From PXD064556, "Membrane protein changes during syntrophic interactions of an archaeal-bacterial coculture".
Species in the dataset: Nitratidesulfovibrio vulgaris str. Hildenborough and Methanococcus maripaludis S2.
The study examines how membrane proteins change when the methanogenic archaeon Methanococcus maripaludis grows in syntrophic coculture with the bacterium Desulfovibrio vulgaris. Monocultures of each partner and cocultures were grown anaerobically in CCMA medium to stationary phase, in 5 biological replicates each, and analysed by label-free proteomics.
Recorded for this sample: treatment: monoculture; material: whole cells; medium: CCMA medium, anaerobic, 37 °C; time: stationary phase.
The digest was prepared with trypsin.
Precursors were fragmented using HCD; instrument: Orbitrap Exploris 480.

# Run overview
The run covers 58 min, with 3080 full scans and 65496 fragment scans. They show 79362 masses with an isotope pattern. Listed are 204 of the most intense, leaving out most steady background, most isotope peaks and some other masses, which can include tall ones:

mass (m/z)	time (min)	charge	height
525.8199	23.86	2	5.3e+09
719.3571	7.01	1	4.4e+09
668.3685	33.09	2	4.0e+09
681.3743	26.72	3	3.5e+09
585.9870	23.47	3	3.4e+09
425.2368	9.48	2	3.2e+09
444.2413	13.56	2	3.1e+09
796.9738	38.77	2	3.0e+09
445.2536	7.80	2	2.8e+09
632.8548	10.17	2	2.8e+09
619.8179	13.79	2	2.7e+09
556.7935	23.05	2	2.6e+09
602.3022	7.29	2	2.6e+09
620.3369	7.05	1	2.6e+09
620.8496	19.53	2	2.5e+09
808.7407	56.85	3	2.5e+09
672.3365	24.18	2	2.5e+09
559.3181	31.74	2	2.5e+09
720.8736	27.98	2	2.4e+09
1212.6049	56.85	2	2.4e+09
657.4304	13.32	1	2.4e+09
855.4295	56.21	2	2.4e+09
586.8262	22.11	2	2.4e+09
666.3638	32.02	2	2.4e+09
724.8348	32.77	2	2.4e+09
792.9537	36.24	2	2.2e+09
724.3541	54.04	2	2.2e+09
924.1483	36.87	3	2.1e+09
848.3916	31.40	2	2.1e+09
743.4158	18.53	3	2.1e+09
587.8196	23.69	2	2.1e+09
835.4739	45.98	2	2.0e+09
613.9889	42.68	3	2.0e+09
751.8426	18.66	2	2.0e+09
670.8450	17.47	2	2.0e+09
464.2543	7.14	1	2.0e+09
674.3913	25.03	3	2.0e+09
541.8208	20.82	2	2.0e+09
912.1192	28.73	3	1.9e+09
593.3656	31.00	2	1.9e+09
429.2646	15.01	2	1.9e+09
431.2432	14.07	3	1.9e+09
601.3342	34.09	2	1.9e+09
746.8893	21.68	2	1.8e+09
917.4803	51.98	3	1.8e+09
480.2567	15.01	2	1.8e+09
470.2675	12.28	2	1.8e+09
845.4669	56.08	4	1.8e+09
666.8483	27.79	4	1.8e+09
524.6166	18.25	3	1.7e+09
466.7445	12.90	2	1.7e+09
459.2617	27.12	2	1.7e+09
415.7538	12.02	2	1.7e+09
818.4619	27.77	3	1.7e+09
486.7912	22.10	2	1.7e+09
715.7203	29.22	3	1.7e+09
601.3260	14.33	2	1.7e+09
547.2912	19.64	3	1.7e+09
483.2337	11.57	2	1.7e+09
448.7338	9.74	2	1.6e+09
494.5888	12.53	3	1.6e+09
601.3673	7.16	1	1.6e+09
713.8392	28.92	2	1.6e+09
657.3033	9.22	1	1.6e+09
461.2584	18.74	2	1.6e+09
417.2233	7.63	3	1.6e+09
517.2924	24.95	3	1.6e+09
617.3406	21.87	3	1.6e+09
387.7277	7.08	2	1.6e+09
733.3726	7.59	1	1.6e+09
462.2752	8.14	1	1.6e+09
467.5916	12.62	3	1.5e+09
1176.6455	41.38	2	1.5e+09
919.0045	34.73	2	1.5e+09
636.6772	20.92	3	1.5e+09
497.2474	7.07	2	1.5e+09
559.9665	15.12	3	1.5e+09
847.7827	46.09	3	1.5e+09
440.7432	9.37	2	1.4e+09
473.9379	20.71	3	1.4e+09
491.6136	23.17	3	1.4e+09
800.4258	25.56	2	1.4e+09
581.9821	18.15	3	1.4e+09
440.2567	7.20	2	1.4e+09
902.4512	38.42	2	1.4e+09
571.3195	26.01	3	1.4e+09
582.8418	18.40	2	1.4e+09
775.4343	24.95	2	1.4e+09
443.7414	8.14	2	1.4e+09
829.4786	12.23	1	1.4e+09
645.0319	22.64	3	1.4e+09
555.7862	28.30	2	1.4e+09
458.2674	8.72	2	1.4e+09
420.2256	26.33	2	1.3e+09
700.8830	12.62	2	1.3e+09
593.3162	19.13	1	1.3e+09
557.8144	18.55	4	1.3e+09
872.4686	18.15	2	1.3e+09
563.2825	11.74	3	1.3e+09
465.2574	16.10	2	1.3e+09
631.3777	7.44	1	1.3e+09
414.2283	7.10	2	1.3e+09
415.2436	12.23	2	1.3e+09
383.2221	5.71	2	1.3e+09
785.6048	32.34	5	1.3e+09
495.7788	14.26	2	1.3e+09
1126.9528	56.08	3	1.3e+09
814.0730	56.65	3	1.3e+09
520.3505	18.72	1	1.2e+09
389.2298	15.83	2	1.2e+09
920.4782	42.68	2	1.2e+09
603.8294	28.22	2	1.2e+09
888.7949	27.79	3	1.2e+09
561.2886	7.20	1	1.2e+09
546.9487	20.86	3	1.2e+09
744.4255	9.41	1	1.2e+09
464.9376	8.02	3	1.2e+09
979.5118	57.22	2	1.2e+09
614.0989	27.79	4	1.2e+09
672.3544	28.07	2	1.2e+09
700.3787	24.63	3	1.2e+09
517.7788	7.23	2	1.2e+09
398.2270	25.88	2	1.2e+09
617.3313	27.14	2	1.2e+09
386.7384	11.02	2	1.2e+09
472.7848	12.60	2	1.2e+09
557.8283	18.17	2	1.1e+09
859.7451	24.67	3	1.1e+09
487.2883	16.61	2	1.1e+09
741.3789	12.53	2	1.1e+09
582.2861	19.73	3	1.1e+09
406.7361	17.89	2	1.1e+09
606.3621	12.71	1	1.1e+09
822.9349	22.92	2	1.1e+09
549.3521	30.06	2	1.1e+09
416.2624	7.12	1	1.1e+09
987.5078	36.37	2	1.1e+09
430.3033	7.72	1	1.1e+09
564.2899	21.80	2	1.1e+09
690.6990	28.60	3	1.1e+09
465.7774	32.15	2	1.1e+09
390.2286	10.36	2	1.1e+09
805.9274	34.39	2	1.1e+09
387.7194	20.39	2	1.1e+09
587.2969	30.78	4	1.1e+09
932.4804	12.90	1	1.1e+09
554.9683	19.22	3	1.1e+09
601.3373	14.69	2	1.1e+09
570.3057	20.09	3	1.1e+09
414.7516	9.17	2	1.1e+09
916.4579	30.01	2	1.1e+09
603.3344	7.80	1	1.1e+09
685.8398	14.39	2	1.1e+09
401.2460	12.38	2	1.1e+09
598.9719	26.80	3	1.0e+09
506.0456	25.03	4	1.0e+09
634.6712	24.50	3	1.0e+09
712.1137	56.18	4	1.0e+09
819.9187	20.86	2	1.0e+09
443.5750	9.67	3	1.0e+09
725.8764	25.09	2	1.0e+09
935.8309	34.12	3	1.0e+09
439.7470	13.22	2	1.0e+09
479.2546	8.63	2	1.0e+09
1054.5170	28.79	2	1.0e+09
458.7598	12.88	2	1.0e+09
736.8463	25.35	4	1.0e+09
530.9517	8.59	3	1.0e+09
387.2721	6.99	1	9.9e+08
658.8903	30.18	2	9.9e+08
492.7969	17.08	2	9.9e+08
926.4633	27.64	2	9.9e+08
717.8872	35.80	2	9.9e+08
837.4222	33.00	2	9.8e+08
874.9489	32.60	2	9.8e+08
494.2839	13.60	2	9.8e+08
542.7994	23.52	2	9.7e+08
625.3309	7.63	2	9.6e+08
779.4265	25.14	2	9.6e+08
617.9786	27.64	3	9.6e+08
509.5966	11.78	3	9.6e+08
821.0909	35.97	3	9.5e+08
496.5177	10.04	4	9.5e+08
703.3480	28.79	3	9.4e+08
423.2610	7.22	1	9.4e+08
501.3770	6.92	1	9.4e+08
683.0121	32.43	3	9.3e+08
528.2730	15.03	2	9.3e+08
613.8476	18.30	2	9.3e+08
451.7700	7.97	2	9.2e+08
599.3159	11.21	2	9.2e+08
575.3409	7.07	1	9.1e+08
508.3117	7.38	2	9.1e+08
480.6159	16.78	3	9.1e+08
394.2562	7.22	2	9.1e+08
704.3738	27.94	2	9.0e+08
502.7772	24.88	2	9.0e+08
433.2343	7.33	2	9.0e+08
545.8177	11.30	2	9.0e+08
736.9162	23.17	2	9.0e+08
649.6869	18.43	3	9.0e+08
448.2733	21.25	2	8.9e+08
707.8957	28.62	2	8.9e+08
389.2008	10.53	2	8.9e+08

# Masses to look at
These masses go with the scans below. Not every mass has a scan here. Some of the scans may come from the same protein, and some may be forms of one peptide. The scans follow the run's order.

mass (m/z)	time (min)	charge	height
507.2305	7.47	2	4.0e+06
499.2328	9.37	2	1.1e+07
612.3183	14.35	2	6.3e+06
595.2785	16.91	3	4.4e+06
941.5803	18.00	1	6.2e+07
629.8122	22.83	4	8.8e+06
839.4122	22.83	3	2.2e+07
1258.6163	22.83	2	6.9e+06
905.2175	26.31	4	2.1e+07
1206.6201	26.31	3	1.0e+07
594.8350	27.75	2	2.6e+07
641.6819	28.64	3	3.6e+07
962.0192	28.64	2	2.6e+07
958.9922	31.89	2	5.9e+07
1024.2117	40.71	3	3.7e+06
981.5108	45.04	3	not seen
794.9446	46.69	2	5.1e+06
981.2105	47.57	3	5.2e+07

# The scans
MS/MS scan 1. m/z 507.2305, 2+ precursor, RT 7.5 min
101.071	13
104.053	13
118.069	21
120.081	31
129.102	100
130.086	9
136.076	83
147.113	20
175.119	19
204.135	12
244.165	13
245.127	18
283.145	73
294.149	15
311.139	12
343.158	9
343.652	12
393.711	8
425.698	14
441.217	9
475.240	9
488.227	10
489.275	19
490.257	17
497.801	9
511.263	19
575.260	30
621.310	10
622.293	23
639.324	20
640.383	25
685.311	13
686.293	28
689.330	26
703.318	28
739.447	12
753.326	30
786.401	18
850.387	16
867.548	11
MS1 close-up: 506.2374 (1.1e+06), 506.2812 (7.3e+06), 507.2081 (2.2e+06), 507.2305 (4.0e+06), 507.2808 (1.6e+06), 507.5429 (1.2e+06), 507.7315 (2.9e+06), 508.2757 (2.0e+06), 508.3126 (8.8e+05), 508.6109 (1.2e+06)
Explained peaks:
m/z 147.113: y1 +K
m/z 294.149: y2 +M[Oxidation]
m/z 488.227: y4 +GH
m/z 575.260: y5 +S
m/z 703.318: y6 +Q
m/z 850.387: y7 +F
m/z 425.698: y7^2
m/z 311.139: b2 +YF
m/z 129.102: y1-H2O
m/z 130.086: y1-NH3
m/z 511.263: y5-CH4SO
m/z 639.324: y6-CH4SO
m/z 685.311: y6-H2O
m/z 686.293: y6-NH3
m/z 343.158: y6-H2O^2
m/z 343.652: y6-NH3^2
m/z 283.145: a2
m/z 101.071: imm. Q
m/z 104.053: imm. M
m/z 120.081: imm. F
m/z 136.076: imm. Y
Best match: YFQSGHM[Oxidation]K
Probability correct: 0.99
Next best: none close

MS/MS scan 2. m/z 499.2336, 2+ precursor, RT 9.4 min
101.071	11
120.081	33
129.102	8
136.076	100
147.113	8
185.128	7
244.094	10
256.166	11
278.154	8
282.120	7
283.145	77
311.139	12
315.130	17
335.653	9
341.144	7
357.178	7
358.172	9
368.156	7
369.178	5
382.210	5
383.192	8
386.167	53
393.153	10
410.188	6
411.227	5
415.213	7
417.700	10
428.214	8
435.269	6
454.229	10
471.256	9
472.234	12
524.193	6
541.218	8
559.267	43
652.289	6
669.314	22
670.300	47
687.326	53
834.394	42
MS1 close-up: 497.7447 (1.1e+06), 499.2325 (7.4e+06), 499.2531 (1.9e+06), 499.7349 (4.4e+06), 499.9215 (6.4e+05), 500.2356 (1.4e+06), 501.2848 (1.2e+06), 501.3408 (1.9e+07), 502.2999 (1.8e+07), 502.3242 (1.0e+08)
Compared with scan 1, the neutral mass is about 15.99 Da lighter. Shared peaks include that scan's b2 and y1. Moved by the same mass: scan 1's y2 to 278.154, y4 to 472.234, y5 to 559.267, y6 to 687.326, y7 to 834.394.
Explained peaks:
m/z 147.113: y1 +K
m/z 278.154: y2 +M
m/z 415.213: y3 +H
m/z 472.234: y4 +G
m/z 559.267: y5 +S
m/z 687.326: y6 +Q
m/z 834.394: y7 +F
m/z 417.700: y7^2
m/z 311.139: b2 +YF
m/z 129.102: y1-H2O
m/z 669.314: y6-H2O
m/z 670.300: y6-NH3
m/z 335.653: y6-NH3^2
m/z 283.145: a2
m/z 282.120: SGH internal
m/z 101.071: imm. Q
m/z 120.081: imm. F
m/z 136.076: imm. Y
Best match: YFQSGHMK
Probability correct: 0.99
Next best: none close

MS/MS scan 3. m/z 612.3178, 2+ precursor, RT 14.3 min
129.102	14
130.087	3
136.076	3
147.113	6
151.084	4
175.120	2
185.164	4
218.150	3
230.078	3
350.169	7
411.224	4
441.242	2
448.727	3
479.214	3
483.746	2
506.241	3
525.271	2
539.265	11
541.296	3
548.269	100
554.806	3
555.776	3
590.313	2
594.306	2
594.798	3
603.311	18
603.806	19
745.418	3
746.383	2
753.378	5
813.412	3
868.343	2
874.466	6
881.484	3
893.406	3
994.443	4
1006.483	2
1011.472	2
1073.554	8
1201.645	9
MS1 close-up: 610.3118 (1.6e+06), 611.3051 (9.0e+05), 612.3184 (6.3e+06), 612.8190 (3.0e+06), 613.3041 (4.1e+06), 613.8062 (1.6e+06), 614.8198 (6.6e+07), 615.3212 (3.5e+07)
Explained peaks:
m/z 147.113: y1 +K
m/z 218.150: y2 +A
m/z 590.313: y6
m/z 753.378: y7 +Y
m/z 881.484: y8 +K
m/z 441.242: y8^2
m/z 554.806: y11^2 +GGI
m/z 230.078: b3 +DGG
m/z 893.406: b9
m/z 1006.483: b10 +I
m/z 539.265: b11^2 +A
m/z 129.102: y1-H2O
m/z 130.087: y1-NH3
m/z 603.311: p-H2O^2
m/z 603.806: p-NH3^2
m/z 136.076: imm. Y
Best match: DGGIKYSGDIAK
Probability correct: 0.99
Next best: none close

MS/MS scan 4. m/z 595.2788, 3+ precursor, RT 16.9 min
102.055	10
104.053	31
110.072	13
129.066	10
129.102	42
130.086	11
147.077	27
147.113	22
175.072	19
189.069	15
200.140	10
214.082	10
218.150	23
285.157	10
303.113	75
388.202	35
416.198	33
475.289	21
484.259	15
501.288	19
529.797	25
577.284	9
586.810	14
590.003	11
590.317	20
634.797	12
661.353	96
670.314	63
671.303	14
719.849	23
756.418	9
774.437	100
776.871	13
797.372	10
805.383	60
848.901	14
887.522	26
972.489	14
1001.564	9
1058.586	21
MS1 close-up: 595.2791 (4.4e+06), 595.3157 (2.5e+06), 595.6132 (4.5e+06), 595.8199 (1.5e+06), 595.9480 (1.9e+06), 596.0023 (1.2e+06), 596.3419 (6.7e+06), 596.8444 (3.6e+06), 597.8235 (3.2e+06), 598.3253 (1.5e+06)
Explained peaks:
m/z 147.113: y1 +K
m/z 577.284: y9^2
m/z 634.797: y10^2 +D
m/z 670.314: y11^2 +A
m/z 719.849: y12^2 +V
m/z 776.871: y13^2 +N
m/z 805.383: y14^2 +G
m/z 848.901: y15^2 +S
m/z 175.072: b2 +SS
m/z 129.102: y1-H2O
m/z 130.086: y1-NH3
m/z 214.082: b3-H2O
m/z 147.077: a2
m/z 285.157: NVA internal
m/z 104.053: imm. M
m/z 110.072: imm. H
Best match: SSGNVADRYFQSGHMK
Probability correct: 0.99
Next best: none close

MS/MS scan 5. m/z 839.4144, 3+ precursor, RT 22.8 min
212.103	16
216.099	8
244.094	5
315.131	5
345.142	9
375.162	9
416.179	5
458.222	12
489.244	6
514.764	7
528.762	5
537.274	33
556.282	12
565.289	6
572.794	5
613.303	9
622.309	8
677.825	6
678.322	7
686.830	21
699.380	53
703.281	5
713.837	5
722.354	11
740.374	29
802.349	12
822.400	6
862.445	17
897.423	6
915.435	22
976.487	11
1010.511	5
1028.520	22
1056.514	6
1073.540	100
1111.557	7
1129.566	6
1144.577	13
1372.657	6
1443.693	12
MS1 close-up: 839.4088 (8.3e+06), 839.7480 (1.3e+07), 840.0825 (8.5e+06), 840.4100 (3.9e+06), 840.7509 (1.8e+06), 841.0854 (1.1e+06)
Explained peaks:
m/z 489.244: y4
m/z 699.380: y6 +PI
m/z 862.445: y7 +Y
m/z 976.487: y8 +N
m/z 1073.540: y9 +P
m/z 537.274: y9^2
m/z 1144.577: y10 +A
m/z 572.794: y10^2
m/z 703.281: b6
m/z 802.349: b7 +V
m/z 915.435: b8 +L
m/z 458.222: b8^2
m/z 1028.520: b9 +I
m/z 514.764: b9^2
m/z 1129.566: b10 +T
m/z 565.289: b10^2
m/z 622.309: b11^2 +N
m/z 1372.657: b12 +E
m/z 686.830: b12^2
m/z 1443.693: b13 +A
m/z 722.354: b13^2
m/z 1056.514: y9-NH3
m/z 528.762: y9-NH3^2
m/z 897.423: b8-H2O
m/z 1010.511: b9-H2O
m/z 1111.557: b10-H2O
m/z 556.282: b10-H2O^2
m/z 613.303: b11-H2O^2
m/z 677.825: b12-H2O^2
m/z 678.322: b12-NH3^2
m/z 713.837: b13-NH3^2
m/z 212.103: PN internal
m/z 216.099: TN internal
m/z 244.094: NE internal
m/z 315.131: NEA internal
m/z 345.142: TNE internal
m/z 416.179: TNEA internal
Best match: ESHPHDVLITNEAPNYPINAER
Probability correct: 0.99
Next best: none close

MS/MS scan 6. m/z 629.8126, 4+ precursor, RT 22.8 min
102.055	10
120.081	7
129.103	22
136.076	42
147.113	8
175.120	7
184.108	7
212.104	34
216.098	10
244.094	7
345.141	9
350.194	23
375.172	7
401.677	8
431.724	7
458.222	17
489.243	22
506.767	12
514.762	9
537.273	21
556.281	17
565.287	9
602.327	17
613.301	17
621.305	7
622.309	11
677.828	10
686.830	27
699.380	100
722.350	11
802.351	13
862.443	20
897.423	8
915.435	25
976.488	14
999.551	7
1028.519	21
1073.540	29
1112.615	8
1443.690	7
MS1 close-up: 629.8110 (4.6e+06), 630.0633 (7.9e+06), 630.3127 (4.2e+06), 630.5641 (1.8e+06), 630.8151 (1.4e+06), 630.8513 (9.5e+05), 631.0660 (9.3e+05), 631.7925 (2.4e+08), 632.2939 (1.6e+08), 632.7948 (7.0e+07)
Same neutral mass as scan 5, at another charge and at about the same time. The peaks in common include that scan's b13, b13^2, y4, y6, y7, y8, y9 and y9^2.
Explained peaks:
m/z 175.120: y1 +R
m/z 489.243: y4 +NAE
m/z 602.327: y5 +I
m/z 699.380: y6 +P
m/z 350.194: y6^2
m/z 862.443: y7 +Y
m/z 431.724: y7^2
m/z 976.488: y8 +N
m/z 1073.540: y9 +P
m/z 537.273: y9^2
m/z 802.351: b7
m/z 401.677: b7^2
m/z 915.435: b8 +L
m/z 458.222: b8^2
m/z 1028.519: b9 +I
m/z 514.762: b9^2
m/z 565.287: b10^2 +T
m/z 622.309: b11^2 +N
m/z 686.830: b12^2 +E
m/z 1443.690: b13 +A
m/z 722.350: b13^2
m/z 897.423: b8-H2O
m/z 556.281: b10-H2O^2
m/z 613.301: b11-H2O^2
m/z 677.828: b12-H2O^2
m/z 102.055: a1
m/z 184.108: PN-CO internal
m/z 212.104: PN internal
m/z 216.098: TN internal
m/z 244.094: NE internal
m/z 345.141: TNE internal
m/z 136.076: imm. Y
Best match: ESHPHDVLITNEAPNYPINAER
Probability correct: 0.99
Next best: none close

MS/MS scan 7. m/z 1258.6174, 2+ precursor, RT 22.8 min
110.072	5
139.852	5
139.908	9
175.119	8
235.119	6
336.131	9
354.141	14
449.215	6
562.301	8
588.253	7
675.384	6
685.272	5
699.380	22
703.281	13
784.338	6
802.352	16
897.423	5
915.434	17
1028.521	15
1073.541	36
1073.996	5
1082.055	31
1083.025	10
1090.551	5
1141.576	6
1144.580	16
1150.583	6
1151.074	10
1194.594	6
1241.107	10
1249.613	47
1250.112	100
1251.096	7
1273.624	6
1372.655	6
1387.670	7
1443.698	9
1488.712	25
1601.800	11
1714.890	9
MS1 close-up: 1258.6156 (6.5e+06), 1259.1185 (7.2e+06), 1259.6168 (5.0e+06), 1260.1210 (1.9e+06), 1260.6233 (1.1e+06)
The same neutral mass as scan 6, in a different charge state and at about the same time. Recurring here: that scan's b7, b8, b9, b13, y1, y6 and y9.
Explained peaks:
m/z 175.119: y1 +R
m/z 699.380: y6
m/z 1073.541: y9 +PNY
m/z 1144.580: y10 +A
m/z 1273.624: y11 +E
m/z 1387.670: y12 +N
m/z 1488.712: y13 +T
m/z 1601.800: y14 +I
m/z 1714.890: y15 +L
m/z 1082.055: y19^2
m/z 1150.583: y20^2 +H
m/z 354.141: b3 +ESH
m/z 588.253: b5 +PH
m/z 703.281: b6 +D
m/z 802.352: b7 +V
m/z 915.434: b8 +L
m/z 1028.521: b9 +I
m/z 1372.655: b12 +TNE
m/z 1443.698: b13 +A
m/z 1141.576: y20-H2O^2
m/z 336.131: b3-H2O
m/z 685.272: b6-H2O
m/z 784.338: b7-H2O
m/z 897.423: b8-H2O
m/z 1249.613: p-H2O^2
m/z 1250.112: p-NH3^2
m/z 235.119: HP internal
m/z 449.215: PHDV internal
m/z 562.301: PHDVL internal
m/z 675.384: PHDVLI internal
m/z 110.072: imm. H
Best match: ESHPHDVLITNEAPNYPINAER
Probability correct: 0.99
Next best: none close

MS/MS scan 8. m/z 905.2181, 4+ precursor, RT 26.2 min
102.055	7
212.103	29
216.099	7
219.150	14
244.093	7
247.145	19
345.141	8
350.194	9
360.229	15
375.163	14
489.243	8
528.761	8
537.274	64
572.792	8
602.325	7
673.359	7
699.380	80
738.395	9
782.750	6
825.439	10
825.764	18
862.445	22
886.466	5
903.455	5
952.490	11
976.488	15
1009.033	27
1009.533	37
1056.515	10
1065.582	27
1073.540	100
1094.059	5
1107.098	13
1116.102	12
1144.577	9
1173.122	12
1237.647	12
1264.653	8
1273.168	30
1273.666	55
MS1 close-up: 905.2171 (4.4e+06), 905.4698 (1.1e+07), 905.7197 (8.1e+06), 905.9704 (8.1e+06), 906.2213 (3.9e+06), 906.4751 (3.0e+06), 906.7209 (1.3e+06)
Against scan 5, this peptide measures about 1101.62 Da heavier. The peaks in common include scan 5's y4, y6, y7, y8, y9, y9^2, y10 and y10^2. Shifted by that mass, divided by the ion's charge: that scan's b8^2 to 1009.033 (b18^2 here), b9^2 to 1065.582 (b19^2 here), b10^2 to 1116.102 (b20^2 here), b11^2 to 1173.122 (b21^2 here), b12^2 to 1237.647 (b22^2 here).
Explained peaks:
m/z 489.243: y4
m/z 602.325: y5 +I
m/z 699.380: y6 +P
m/z 350.194: y6^2
m/z 862.445: y7 +Y
m/z 976.488: y8 +N
m/z 1073.540: y9 +P
m/z 537.274: y9^2
m/z 1144.577: y10 +A
m/z 572.792: y10^2
m/z 247.145: b2 +FV
m/z 360.229: b3 +I
m/z 952.490: b17^2
m/z 1009.033: b18^2 +L
m/z 1065.582: b19^2 +I
m/z 1116.102: b20^2 +T
m/z 1173.122: b21^2 +N
m/z 1237.647: b22^2 +E
m/z 1273.168: b23^2 +A
m/z 1056.515: y9-NH3
m/z 528.761: y9-NH3^2
m/z 1107.098: b20-H2O^2
m/z 1264.653: b23-NH3^2
m/z 219.150: a2
m/z 212.103: PN internal
m/z 216.099: QS internal
m/z 244.093: NE internal
m/z 345.141: TNE internal
m/z 102.055: imm. E
m/z 1009.533: b18^2+i
m/z 1273.666: b23^2+i
Best match: FVIITQSGQKESHPHDVLITNEAPNYPINAER
Probability correct: 0.90
Next best: none close

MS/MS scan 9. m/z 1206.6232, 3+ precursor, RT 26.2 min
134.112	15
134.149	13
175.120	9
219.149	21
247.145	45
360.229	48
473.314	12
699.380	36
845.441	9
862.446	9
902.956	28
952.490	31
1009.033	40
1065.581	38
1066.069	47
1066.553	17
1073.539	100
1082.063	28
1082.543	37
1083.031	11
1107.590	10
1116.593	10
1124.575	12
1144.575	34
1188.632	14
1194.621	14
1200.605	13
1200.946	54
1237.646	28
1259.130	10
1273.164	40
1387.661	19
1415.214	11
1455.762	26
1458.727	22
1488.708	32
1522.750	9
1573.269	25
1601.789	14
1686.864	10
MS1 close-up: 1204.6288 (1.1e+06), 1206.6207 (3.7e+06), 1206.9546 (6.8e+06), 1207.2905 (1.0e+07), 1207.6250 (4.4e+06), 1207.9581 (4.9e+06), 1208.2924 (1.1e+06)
The same neutral mass as scan 8, at another charge and at about the same time. Shared peaks include that scan's b18^2, b19^2, b22^2, b23^2, y6, y7, y9 and y10.
Explained peaks:
m/z 175.120: y1 +R
m/z 699.380: y6
m/z 862.446: y7 +Y
m/z 1073.539: y9 +PN
m/z 1144.575: y10 +A
m/z 1387.661: y12 +NE
m/z 1488.708: y13 +T
m/z 1601.789: y14 +I
m/z 1415.214: y25^2
m/z 1458.727: y26^2 +S
m/z 1522.750: y27^2 +Q
m/z 1573.269: y28^2 +T
m/z 1124.575: y30^3 +II
m/z 247.145: b2 +FV
m/z 360.229: b3 +I
m/z 473.314: b4 +I
m/z 1455.762: b13
m/z 845.441: b15^2 +PH
m/z 902.956: b16^2 +D
m/z 952.490: b17^2 +V
m/z 1009.033: b18^2 +L
m/z 1065.581: b19^2 +I
m/z 1237.646: b22^2 +TNE
m/z 1273.164: b23^2 +A
m/z 1107.590: b20-NH3^2
m/z 219.149: a2
m/z 1200.605: p-H2O^3
m/z 1200.946: p-NH3^3
Best match: FVIITQSGQKESHPHDVLITNEAPNYPINAER
Probability correct: 0.99
Next best: none close

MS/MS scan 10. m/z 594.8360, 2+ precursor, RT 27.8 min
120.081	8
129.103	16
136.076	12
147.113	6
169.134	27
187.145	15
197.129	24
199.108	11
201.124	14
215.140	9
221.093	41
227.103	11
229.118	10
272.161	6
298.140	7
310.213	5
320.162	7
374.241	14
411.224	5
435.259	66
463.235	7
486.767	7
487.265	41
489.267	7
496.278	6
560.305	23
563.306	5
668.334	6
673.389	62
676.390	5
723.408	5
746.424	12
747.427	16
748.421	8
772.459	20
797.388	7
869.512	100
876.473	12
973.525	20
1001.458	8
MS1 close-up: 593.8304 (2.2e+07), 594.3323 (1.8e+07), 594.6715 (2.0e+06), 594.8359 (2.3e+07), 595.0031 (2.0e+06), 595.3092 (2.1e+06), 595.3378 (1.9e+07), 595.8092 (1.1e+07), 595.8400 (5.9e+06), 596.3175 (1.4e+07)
Explained peaks:
m/z 147.113: y1 +K
m/z 374.241: y4 +GGI
m/z 489.267: y5 +D
m/z 560.305: y6 +A
m/z 673.389: y7 +I
m/z 772.459: y8 +V
m/z 869.512: y9 +P
m/z 435.259: y9^2
m/z 221.093: b2 +YG
m/z 320.162: b3 +V
m/z 129.103: y1-H2O
m/z 169.134: VP-CO internal
m/z 197.129: VP internal
m/z 310.213: PVI internal
m/z 496.278: PVIAD internal
m/z 136.076: imm. Y
Best match: YGVPVIADGGIK
Probability correct: 0.99
Next best: none close

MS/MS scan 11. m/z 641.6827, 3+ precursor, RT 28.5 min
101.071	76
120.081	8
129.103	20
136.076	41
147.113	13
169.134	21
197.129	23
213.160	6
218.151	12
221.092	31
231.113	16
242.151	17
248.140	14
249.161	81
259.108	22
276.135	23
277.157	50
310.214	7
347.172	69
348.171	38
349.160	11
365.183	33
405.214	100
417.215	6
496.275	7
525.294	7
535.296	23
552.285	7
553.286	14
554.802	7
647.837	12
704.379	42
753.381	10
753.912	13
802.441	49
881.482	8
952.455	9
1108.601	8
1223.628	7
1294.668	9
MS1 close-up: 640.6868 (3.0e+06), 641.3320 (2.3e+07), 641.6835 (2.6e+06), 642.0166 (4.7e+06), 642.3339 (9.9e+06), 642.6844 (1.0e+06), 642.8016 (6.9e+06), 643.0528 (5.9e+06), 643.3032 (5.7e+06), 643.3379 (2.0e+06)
Relative to scan 3, the neutral mass is about 699.41 Da heavier. Shared peaks include that scan's y1, y2, y7, y8 and y11^2.
Explained peaks:
m/z 147.113: y1 +K
m/z 218.151: y2 +A
m/z 753.381: y7
m/z 881.482: y8 +K
m/z 1108.601: y11 +GGI
m/z 554.802: y11^2
m/z 1223.628: y12 +D
m/z 1294.668: y13 +A
m/z 647.837: y13^2
m/z 704.379: y14^2 +I
m/z 753.912: y15^2 +V
m/z 802.441: y16^2 +P
m/z 535.296: y16^3
m/z 221.092: b2 +YG
m/z 417.215: b4 +VP
m/z 129.103: y1-H2O
m/z 310.214: PVI internal
m/z 496.275: PVIAD internal
m/z 136.076: imm. Y
Best match: YGVPVIADGGIKYSGDIAK
Probability correct: 0.99
Next best: none close

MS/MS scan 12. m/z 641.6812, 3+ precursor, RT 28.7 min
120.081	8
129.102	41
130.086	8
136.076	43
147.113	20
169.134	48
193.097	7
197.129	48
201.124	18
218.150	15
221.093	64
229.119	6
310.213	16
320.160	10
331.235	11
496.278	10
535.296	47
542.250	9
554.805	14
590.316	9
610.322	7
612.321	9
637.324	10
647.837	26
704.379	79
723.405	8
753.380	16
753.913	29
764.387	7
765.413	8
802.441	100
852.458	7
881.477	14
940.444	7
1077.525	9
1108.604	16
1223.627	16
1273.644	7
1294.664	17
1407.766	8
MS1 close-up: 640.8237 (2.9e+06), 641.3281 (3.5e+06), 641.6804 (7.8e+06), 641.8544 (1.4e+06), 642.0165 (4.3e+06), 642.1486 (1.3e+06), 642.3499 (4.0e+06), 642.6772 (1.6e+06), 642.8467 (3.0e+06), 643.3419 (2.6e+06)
The same precursor as scan 11 and at about the same time. Shared peaks include that scan's y11^2, y12, y13, y13^2, y14^2, y15^2, y16^2 and y16^3.
Explained peaks:
m/z 147.113: y1 +K
m/z 218.150: y2 +A
m/z 331.235: y3 +I
m/z 590.316: y6 +SGD
m/z 753.380: y7 +Y
m/z 881.477: y8 +K
m/z 1108.604: y11 +GGI
m/z 554.805: y11^2
m/z 1223.627: y12 +D
m/z 612.321: y12^2
m/z 1294.664: y13 +A
m/z 647.837: y13^2
m/z 704.379: y14^2 +I
m/z 753.913: y15^2 +V
m/z 802.441: y16^2 +P
m/z 535.296: y16^3
m/z 221.093: b2 +YG
m/z 320.160: b3 +V
m/z 129.102: y1-H2O
m/z 130.086: y1-NH3
m/z 201.124: y2-NH3
m/z 193.097: a2
m/z 169.134: VP-CO internal
m/z 197.129: VP internal
m/z 229.119: DI internal
m/z 310.213: PVI internal
m/z 496.278: PVIAD internal
m/z 136.076: imm. Y
Best match: YGVPVIADGGIKYSGDIAK
Probability correct: 0.99
Next best: none close

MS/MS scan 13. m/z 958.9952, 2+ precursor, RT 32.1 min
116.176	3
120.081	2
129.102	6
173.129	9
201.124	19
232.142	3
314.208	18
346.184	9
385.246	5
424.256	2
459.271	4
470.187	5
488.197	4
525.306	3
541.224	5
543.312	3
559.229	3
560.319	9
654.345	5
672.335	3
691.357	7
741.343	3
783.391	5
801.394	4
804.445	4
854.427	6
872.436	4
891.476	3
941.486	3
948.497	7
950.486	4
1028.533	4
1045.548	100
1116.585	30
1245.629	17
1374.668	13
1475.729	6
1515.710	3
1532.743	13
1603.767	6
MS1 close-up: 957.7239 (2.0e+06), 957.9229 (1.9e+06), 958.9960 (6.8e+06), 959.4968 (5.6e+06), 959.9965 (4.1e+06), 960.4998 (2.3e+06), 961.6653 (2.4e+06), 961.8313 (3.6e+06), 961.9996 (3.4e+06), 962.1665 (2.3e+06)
Explained peaks:
m/z 232.142: y2 +GR
m/z 346.184: y3 +N
m/z 459.271: y4 +I
m/z 560.319: y5 +T
m/z 691.357: y6 +M
m/z 804.445: y7 +L
m/z 891.476: y8 +S
m/z 948.497: y9 +G
m/z 1045.548: y10 +P
m/z 1116.585: y11 +A
m/z 1245.629: y12 +E
m/z 1374.668: y13 +E
m/z 1475.729: y14 +T
m/z 1532.743: y15 +G
m/z 1603.767: y16 +A
m/z 201.124: b2 +SL
m/z 314.208: b3 +L
m/z 385.246: b4 +A
m/z 543.312: b6 +GT
m/z 801.394: b8 +EE
m/z 872.436: b9 +A
m/z 1028.533: y10-NH3
m/z 1515.710: y15-NH3
m/z 424.256: b5-H2O
m/z 525.306: b6-H2O
m/z 654.345: b7-H2O
m/z 783.391: b8-H2O
m/z 854.427: b9-H2O
m/z 173.129: a2
m/z 950.486: p-NH3^2
Best match: SLLAGTEEAPGSLMTINGR
Probability correct: 0.99
Next best: none close

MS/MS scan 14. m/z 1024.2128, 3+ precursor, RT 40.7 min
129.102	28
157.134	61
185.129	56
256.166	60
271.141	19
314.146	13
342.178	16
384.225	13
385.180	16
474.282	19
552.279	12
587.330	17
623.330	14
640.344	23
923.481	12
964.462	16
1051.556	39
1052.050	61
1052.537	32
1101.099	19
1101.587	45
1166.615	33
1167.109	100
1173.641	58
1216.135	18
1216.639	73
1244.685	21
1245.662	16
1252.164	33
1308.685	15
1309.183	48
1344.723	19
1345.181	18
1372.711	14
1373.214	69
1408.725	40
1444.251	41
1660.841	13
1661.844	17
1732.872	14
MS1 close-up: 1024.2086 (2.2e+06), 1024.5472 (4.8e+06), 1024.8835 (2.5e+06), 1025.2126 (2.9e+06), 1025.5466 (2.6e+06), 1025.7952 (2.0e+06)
Explained peaks:
m/z 474.282: y4
m/z 1173.641: y11
m/z 587.330: y11^2
m/z 1244.685: y12 +A
m/z 1660.841: y16
m/z 1051.556: y21^2
m/z 1101.099: y22^2 +V
m/z 1166.615: y23^2 +M
m/z 1216.135: y24^2 +V
m/z 1308.685: y26^2 +NA
m/z 1372.711: y28^2 +GA
m/z 185.129: b2 +AI
m/z 256.166: b3 +A
m/z 384.225: b5 +AG
m/z 640.344: b8 +ANA
m/z 129.102: y1-H2O
m/z 552.279: b7-NH3
m/z 623.330: b8-NH3
m/z 157.134: a2
m/z 271.141: AAGA internal
m/z 314.146: AGAN internal
m/z 1052.050: y21^2+i
m/z 1661.844: y16+i
Best match: AIAAGANAVMVGSLLAGTEEAPGSLMTINGRK
Probability correct: 0.90
Next best: none close

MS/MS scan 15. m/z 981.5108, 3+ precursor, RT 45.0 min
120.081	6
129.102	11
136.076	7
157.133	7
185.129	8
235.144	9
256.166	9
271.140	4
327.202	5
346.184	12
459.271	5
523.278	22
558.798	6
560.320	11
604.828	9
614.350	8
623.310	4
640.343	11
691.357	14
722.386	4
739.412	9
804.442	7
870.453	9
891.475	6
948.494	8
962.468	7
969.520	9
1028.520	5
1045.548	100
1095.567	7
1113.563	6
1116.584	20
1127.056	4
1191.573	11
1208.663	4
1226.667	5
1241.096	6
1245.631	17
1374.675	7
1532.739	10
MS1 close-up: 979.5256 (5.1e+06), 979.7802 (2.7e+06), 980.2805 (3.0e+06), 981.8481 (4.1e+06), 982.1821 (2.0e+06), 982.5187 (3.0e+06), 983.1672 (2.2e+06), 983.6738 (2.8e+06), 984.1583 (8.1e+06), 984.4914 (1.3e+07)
Compared with scan 14, this peptide measures about 128.11 Da lighter. Shared peaks include that scan's b2, b3 and b8. Moved by the same mass, divided by the ion's charge: that scan's y4 to 346.184 (y3 here), y11 to 1045.548 (y10 here), y11^2 to 523.278 (y10^2 here), y12 to 1116.584 (y11 here), y16 to 1532.739 (y15 here).
Explained peaks:
m/z 346.184: y3 +NGR
m/z 459.271: y4 +I
m/z 560.320: y5 +T
m/z 691.357: y6 +M
m/z 804.442: y7 +L
m/z 891.475: y8 +S
m/z 948.494: y9 +G
m/z 1045.548: y10 +P
m/z 523.278: y10^2
m/z 1116.584: y11 +A
m/z 558.798: y11^2
m/z 1245.631: y12 +E
m/z 1374.675: y13 +E
m/z 1532.739: y15 +GT
m/z 185.129: b2 +AI
m/z 256.166: b3 +A
m/z 327.202: b4 +A
m/z 640.343: b8
m/z 739.412: b9 +V
m/z 870.453: b10 +M
m/z 969.520: b11 +V
m/z 1226.667: b14 +GSL
m/z 1028.520: y10-NH3
m/z 722.386: b9-NH3
m/z 1095.567: b13-H2O
m/z 157.133: a2
m/z 271.140: AAGA internal
Best match: AIAAGANAVMVGSLLAGTEEAPGSLMTINGR
Probability correct: 0.99
Next best: none close

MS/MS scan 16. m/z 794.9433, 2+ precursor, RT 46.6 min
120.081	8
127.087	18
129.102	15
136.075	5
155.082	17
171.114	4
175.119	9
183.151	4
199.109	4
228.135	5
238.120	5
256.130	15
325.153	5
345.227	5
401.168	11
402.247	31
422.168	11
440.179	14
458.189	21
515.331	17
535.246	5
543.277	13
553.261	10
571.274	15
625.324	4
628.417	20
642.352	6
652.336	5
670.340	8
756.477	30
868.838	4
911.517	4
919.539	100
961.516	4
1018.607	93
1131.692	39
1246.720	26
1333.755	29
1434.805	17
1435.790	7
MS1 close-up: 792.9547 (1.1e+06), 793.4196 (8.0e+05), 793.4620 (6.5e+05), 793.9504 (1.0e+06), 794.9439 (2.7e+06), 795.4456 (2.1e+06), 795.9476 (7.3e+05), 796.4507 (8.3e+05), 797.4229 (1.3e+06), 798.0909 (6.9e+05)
Explained peaks:
m/z 175.119: y1 +R
m/z 345.227: y3 +GL
m/z 402.247: y4 +G
m/z 515.331: y5 +I
m/z 628.417: y6 +L
m/z 756.477: y7 +Q
m/z 919.539: y8 +Y
m/z 1018.607: y9 +V
m/z 1131.692: y10 +I
m/z 1246.720: y11 +D
m/z 1333.755: y12 +S
m/z 1434.805: y13 +T
m/z 155.082: b2 +GP
m/z 256.130: b3 +T
m/z 458.189: b5 +SD
m/z 571.274: b6 +I
m/z 670.340: b7 +V
m/z 238.120: b3-H2O
m/z 325.153: b4-H2O
m/z 440.179: b5-H2O
m/z 553.261: b6-H2O
m/z 652.336: b7-H2O
m/z 127.087: a2
m/z 228.135: a3
m/z 543.277: a6
m/z 642.352: a7
m/z 171.114: IG internal
m/z 199.109: PT internal
m/z 401.168: PTSD internal
m/z 136.075: imm. Y
Best match: GPTSDIVYQLIGGLR
Probability correct: 0.99
Next best: none close

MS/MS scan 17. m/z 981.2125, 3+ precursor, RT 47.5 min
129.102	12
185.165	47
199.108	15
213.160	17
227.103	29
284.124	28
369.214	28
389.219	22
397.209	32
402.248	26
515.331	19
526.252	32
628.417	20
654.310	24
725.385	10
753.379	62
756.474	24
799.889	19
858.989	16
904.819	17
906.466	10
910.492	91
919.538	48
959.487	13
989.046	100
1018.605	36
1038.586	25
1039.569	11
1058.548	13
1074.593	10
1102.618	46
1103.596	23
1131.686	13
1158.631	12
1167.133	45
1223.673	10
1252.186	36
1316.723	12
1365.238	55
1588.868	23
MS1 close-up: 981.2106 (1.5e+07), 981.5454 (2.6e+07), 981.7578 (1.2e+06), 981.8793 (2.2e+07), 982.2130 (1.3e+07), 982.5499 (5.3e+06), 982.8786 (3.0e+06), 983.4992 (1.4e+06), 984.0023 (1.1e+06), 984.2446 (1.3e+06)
Against scan 16, this peptide measures about 1352.74 Da heavier. Recurring here: that scan's y4, y5, y6, y7, y8, y9 and y10.
Explained peaks:
m/z 402.248: y4
m/z 515.331: y5 +I
m/z 628.417: y6 +L
m/z 756.474: y7 +Q
m/z 919.538: y8 +Y
m/z 1018.605: y9 +V
m/z 1131.686: y10 +I
m/z 1588.868: y15
m/z 858.989: y16^2 +K
m/z 989.046: y18^2 +PY
m/z 1038.586: y19^2 +V
m/z 1102.618: y21^2 +GA
m/z 1167.133: y22^2 +E
m/z 1223.673: y23^2 +I
m/z 1252.186: y24^2 +G
m/z 1365.238: y26^2 +PE
m/z 910.492: y26^3
m/z 213.160: b2 +LV
m/z 1158.631: y22-NH3^2
m/z 185.165: a2
m/z 199.108: PT internal
m/z 227.103: PE internal
m/z 284.124: PEG internal
m/z 389.219: PYK internal
m/z 397.209: PEGI internal
m/z 526.252: PEGIE internal
Best match: LVPEGIEGAVPYKGPTSDIVYQLIGGLR
Probability correct: 0.99
Next best: none close

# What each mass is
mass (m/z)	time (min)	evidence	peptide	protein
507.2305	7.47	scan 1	YFQSGHM[Oxidation]K	Inosine-5'-monophosphate dehydrogenase (A0A2L1CAG7)
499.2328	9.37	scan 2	YFQSGHMK	Inosine-5'-monophosphate dehydrogenase (A0A2L1CAG7)
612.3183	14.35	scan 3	DGGIKYSGDIAK	Inosine-5'-monophosphate dehydrogenase (A0A2L1CAG7)
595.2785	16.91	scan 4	SSGNVADRYFQSGHMK	Inosine-5'-monophosphate dehydrogenase (A0A2L1CAG7)
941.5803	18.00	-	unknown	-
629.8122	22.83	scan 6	ESHPHDVLITNEAPNYPINAER	Inosine-5'-monophosphate dehydrogenase (A0A2L1CAG7)
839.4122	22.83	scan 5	ESHPHDVLITNEAPNYPINAER	Inosine-5'-monophosphate dehydrogenase (A0A2L1CAG7)
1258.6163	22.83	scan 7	ESHPHDVLITNEAPNYPINAER	Inosine-5'-monophosphate dehydrogenase (A0A2L1CAG7)
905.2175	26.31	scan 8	FVIITQSGQKESHPHDVLITNEAPNYPINAER	Inosine-5'-monophosphate dehydrogenase (A0A2L1CAG7)
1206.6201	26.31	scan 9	FVIITQSGQKESHPHDVLITNEAPNYPINAER	Inosine-5'-monophosphate dehydrogenase (A0A2L1CAG7)
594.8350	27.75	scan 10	YGVPVIADGGIK	Inosine-5'-monophosphate dehydrogenase (A0A2L1CAG7)
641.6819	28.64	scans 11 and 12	YGVPVIADGGIKYSGDIAK	Inosine-5'-monophosphate dehydrogenase (A0A2L1CAG7)
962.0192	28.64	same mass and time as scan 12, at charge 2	YGVPVIADGGIKYSGDIAK	Inosine-5'-monophosphate dehydrogenase (A0A2L1CAG7)
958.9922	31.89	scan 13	SLLAGTEEAPGSLMTINGR	Inosine-5'-monophosphate dehydrogenase (A0A2L1CAG7)
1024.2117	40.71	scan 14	AIAAGANAVMVGSLLAGTEEAPGSLMTINGRK	Inosine-5'-monophosphate dehydrogenase (A0A2L1CAG7)
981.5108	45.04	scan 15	AIAAGANAVMVGSLLAGTEEAPGSLMTINGR	Inosine-5'-monophosphate dehydrogenase (A0A2L1CAG7)
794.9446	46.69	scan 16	GPTSDIVYQLIGGLR	Inosine-5'-monophosphate dehydrogenase (A0A2L1CAG7)
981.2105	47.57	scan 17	LVPEGIEGAVPYKGPTSDIVYQLIGGLR	Inosine-5'-monophosphate dehydrogenase (A0A2L1CAG7)

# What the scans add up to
- Scans 1, 2, 3, 4, 5, 6, 7, 8, 9, 10, 11, 12, 13, 14, 15, 16 and 17: 12 peptides of Inosine-5'-monophosphate dehydrogenase (guaB_3, A0A2L1CAG7). These scans cover residues 333-383, 399-414, 418-445 and 465-496 of its 496 residues.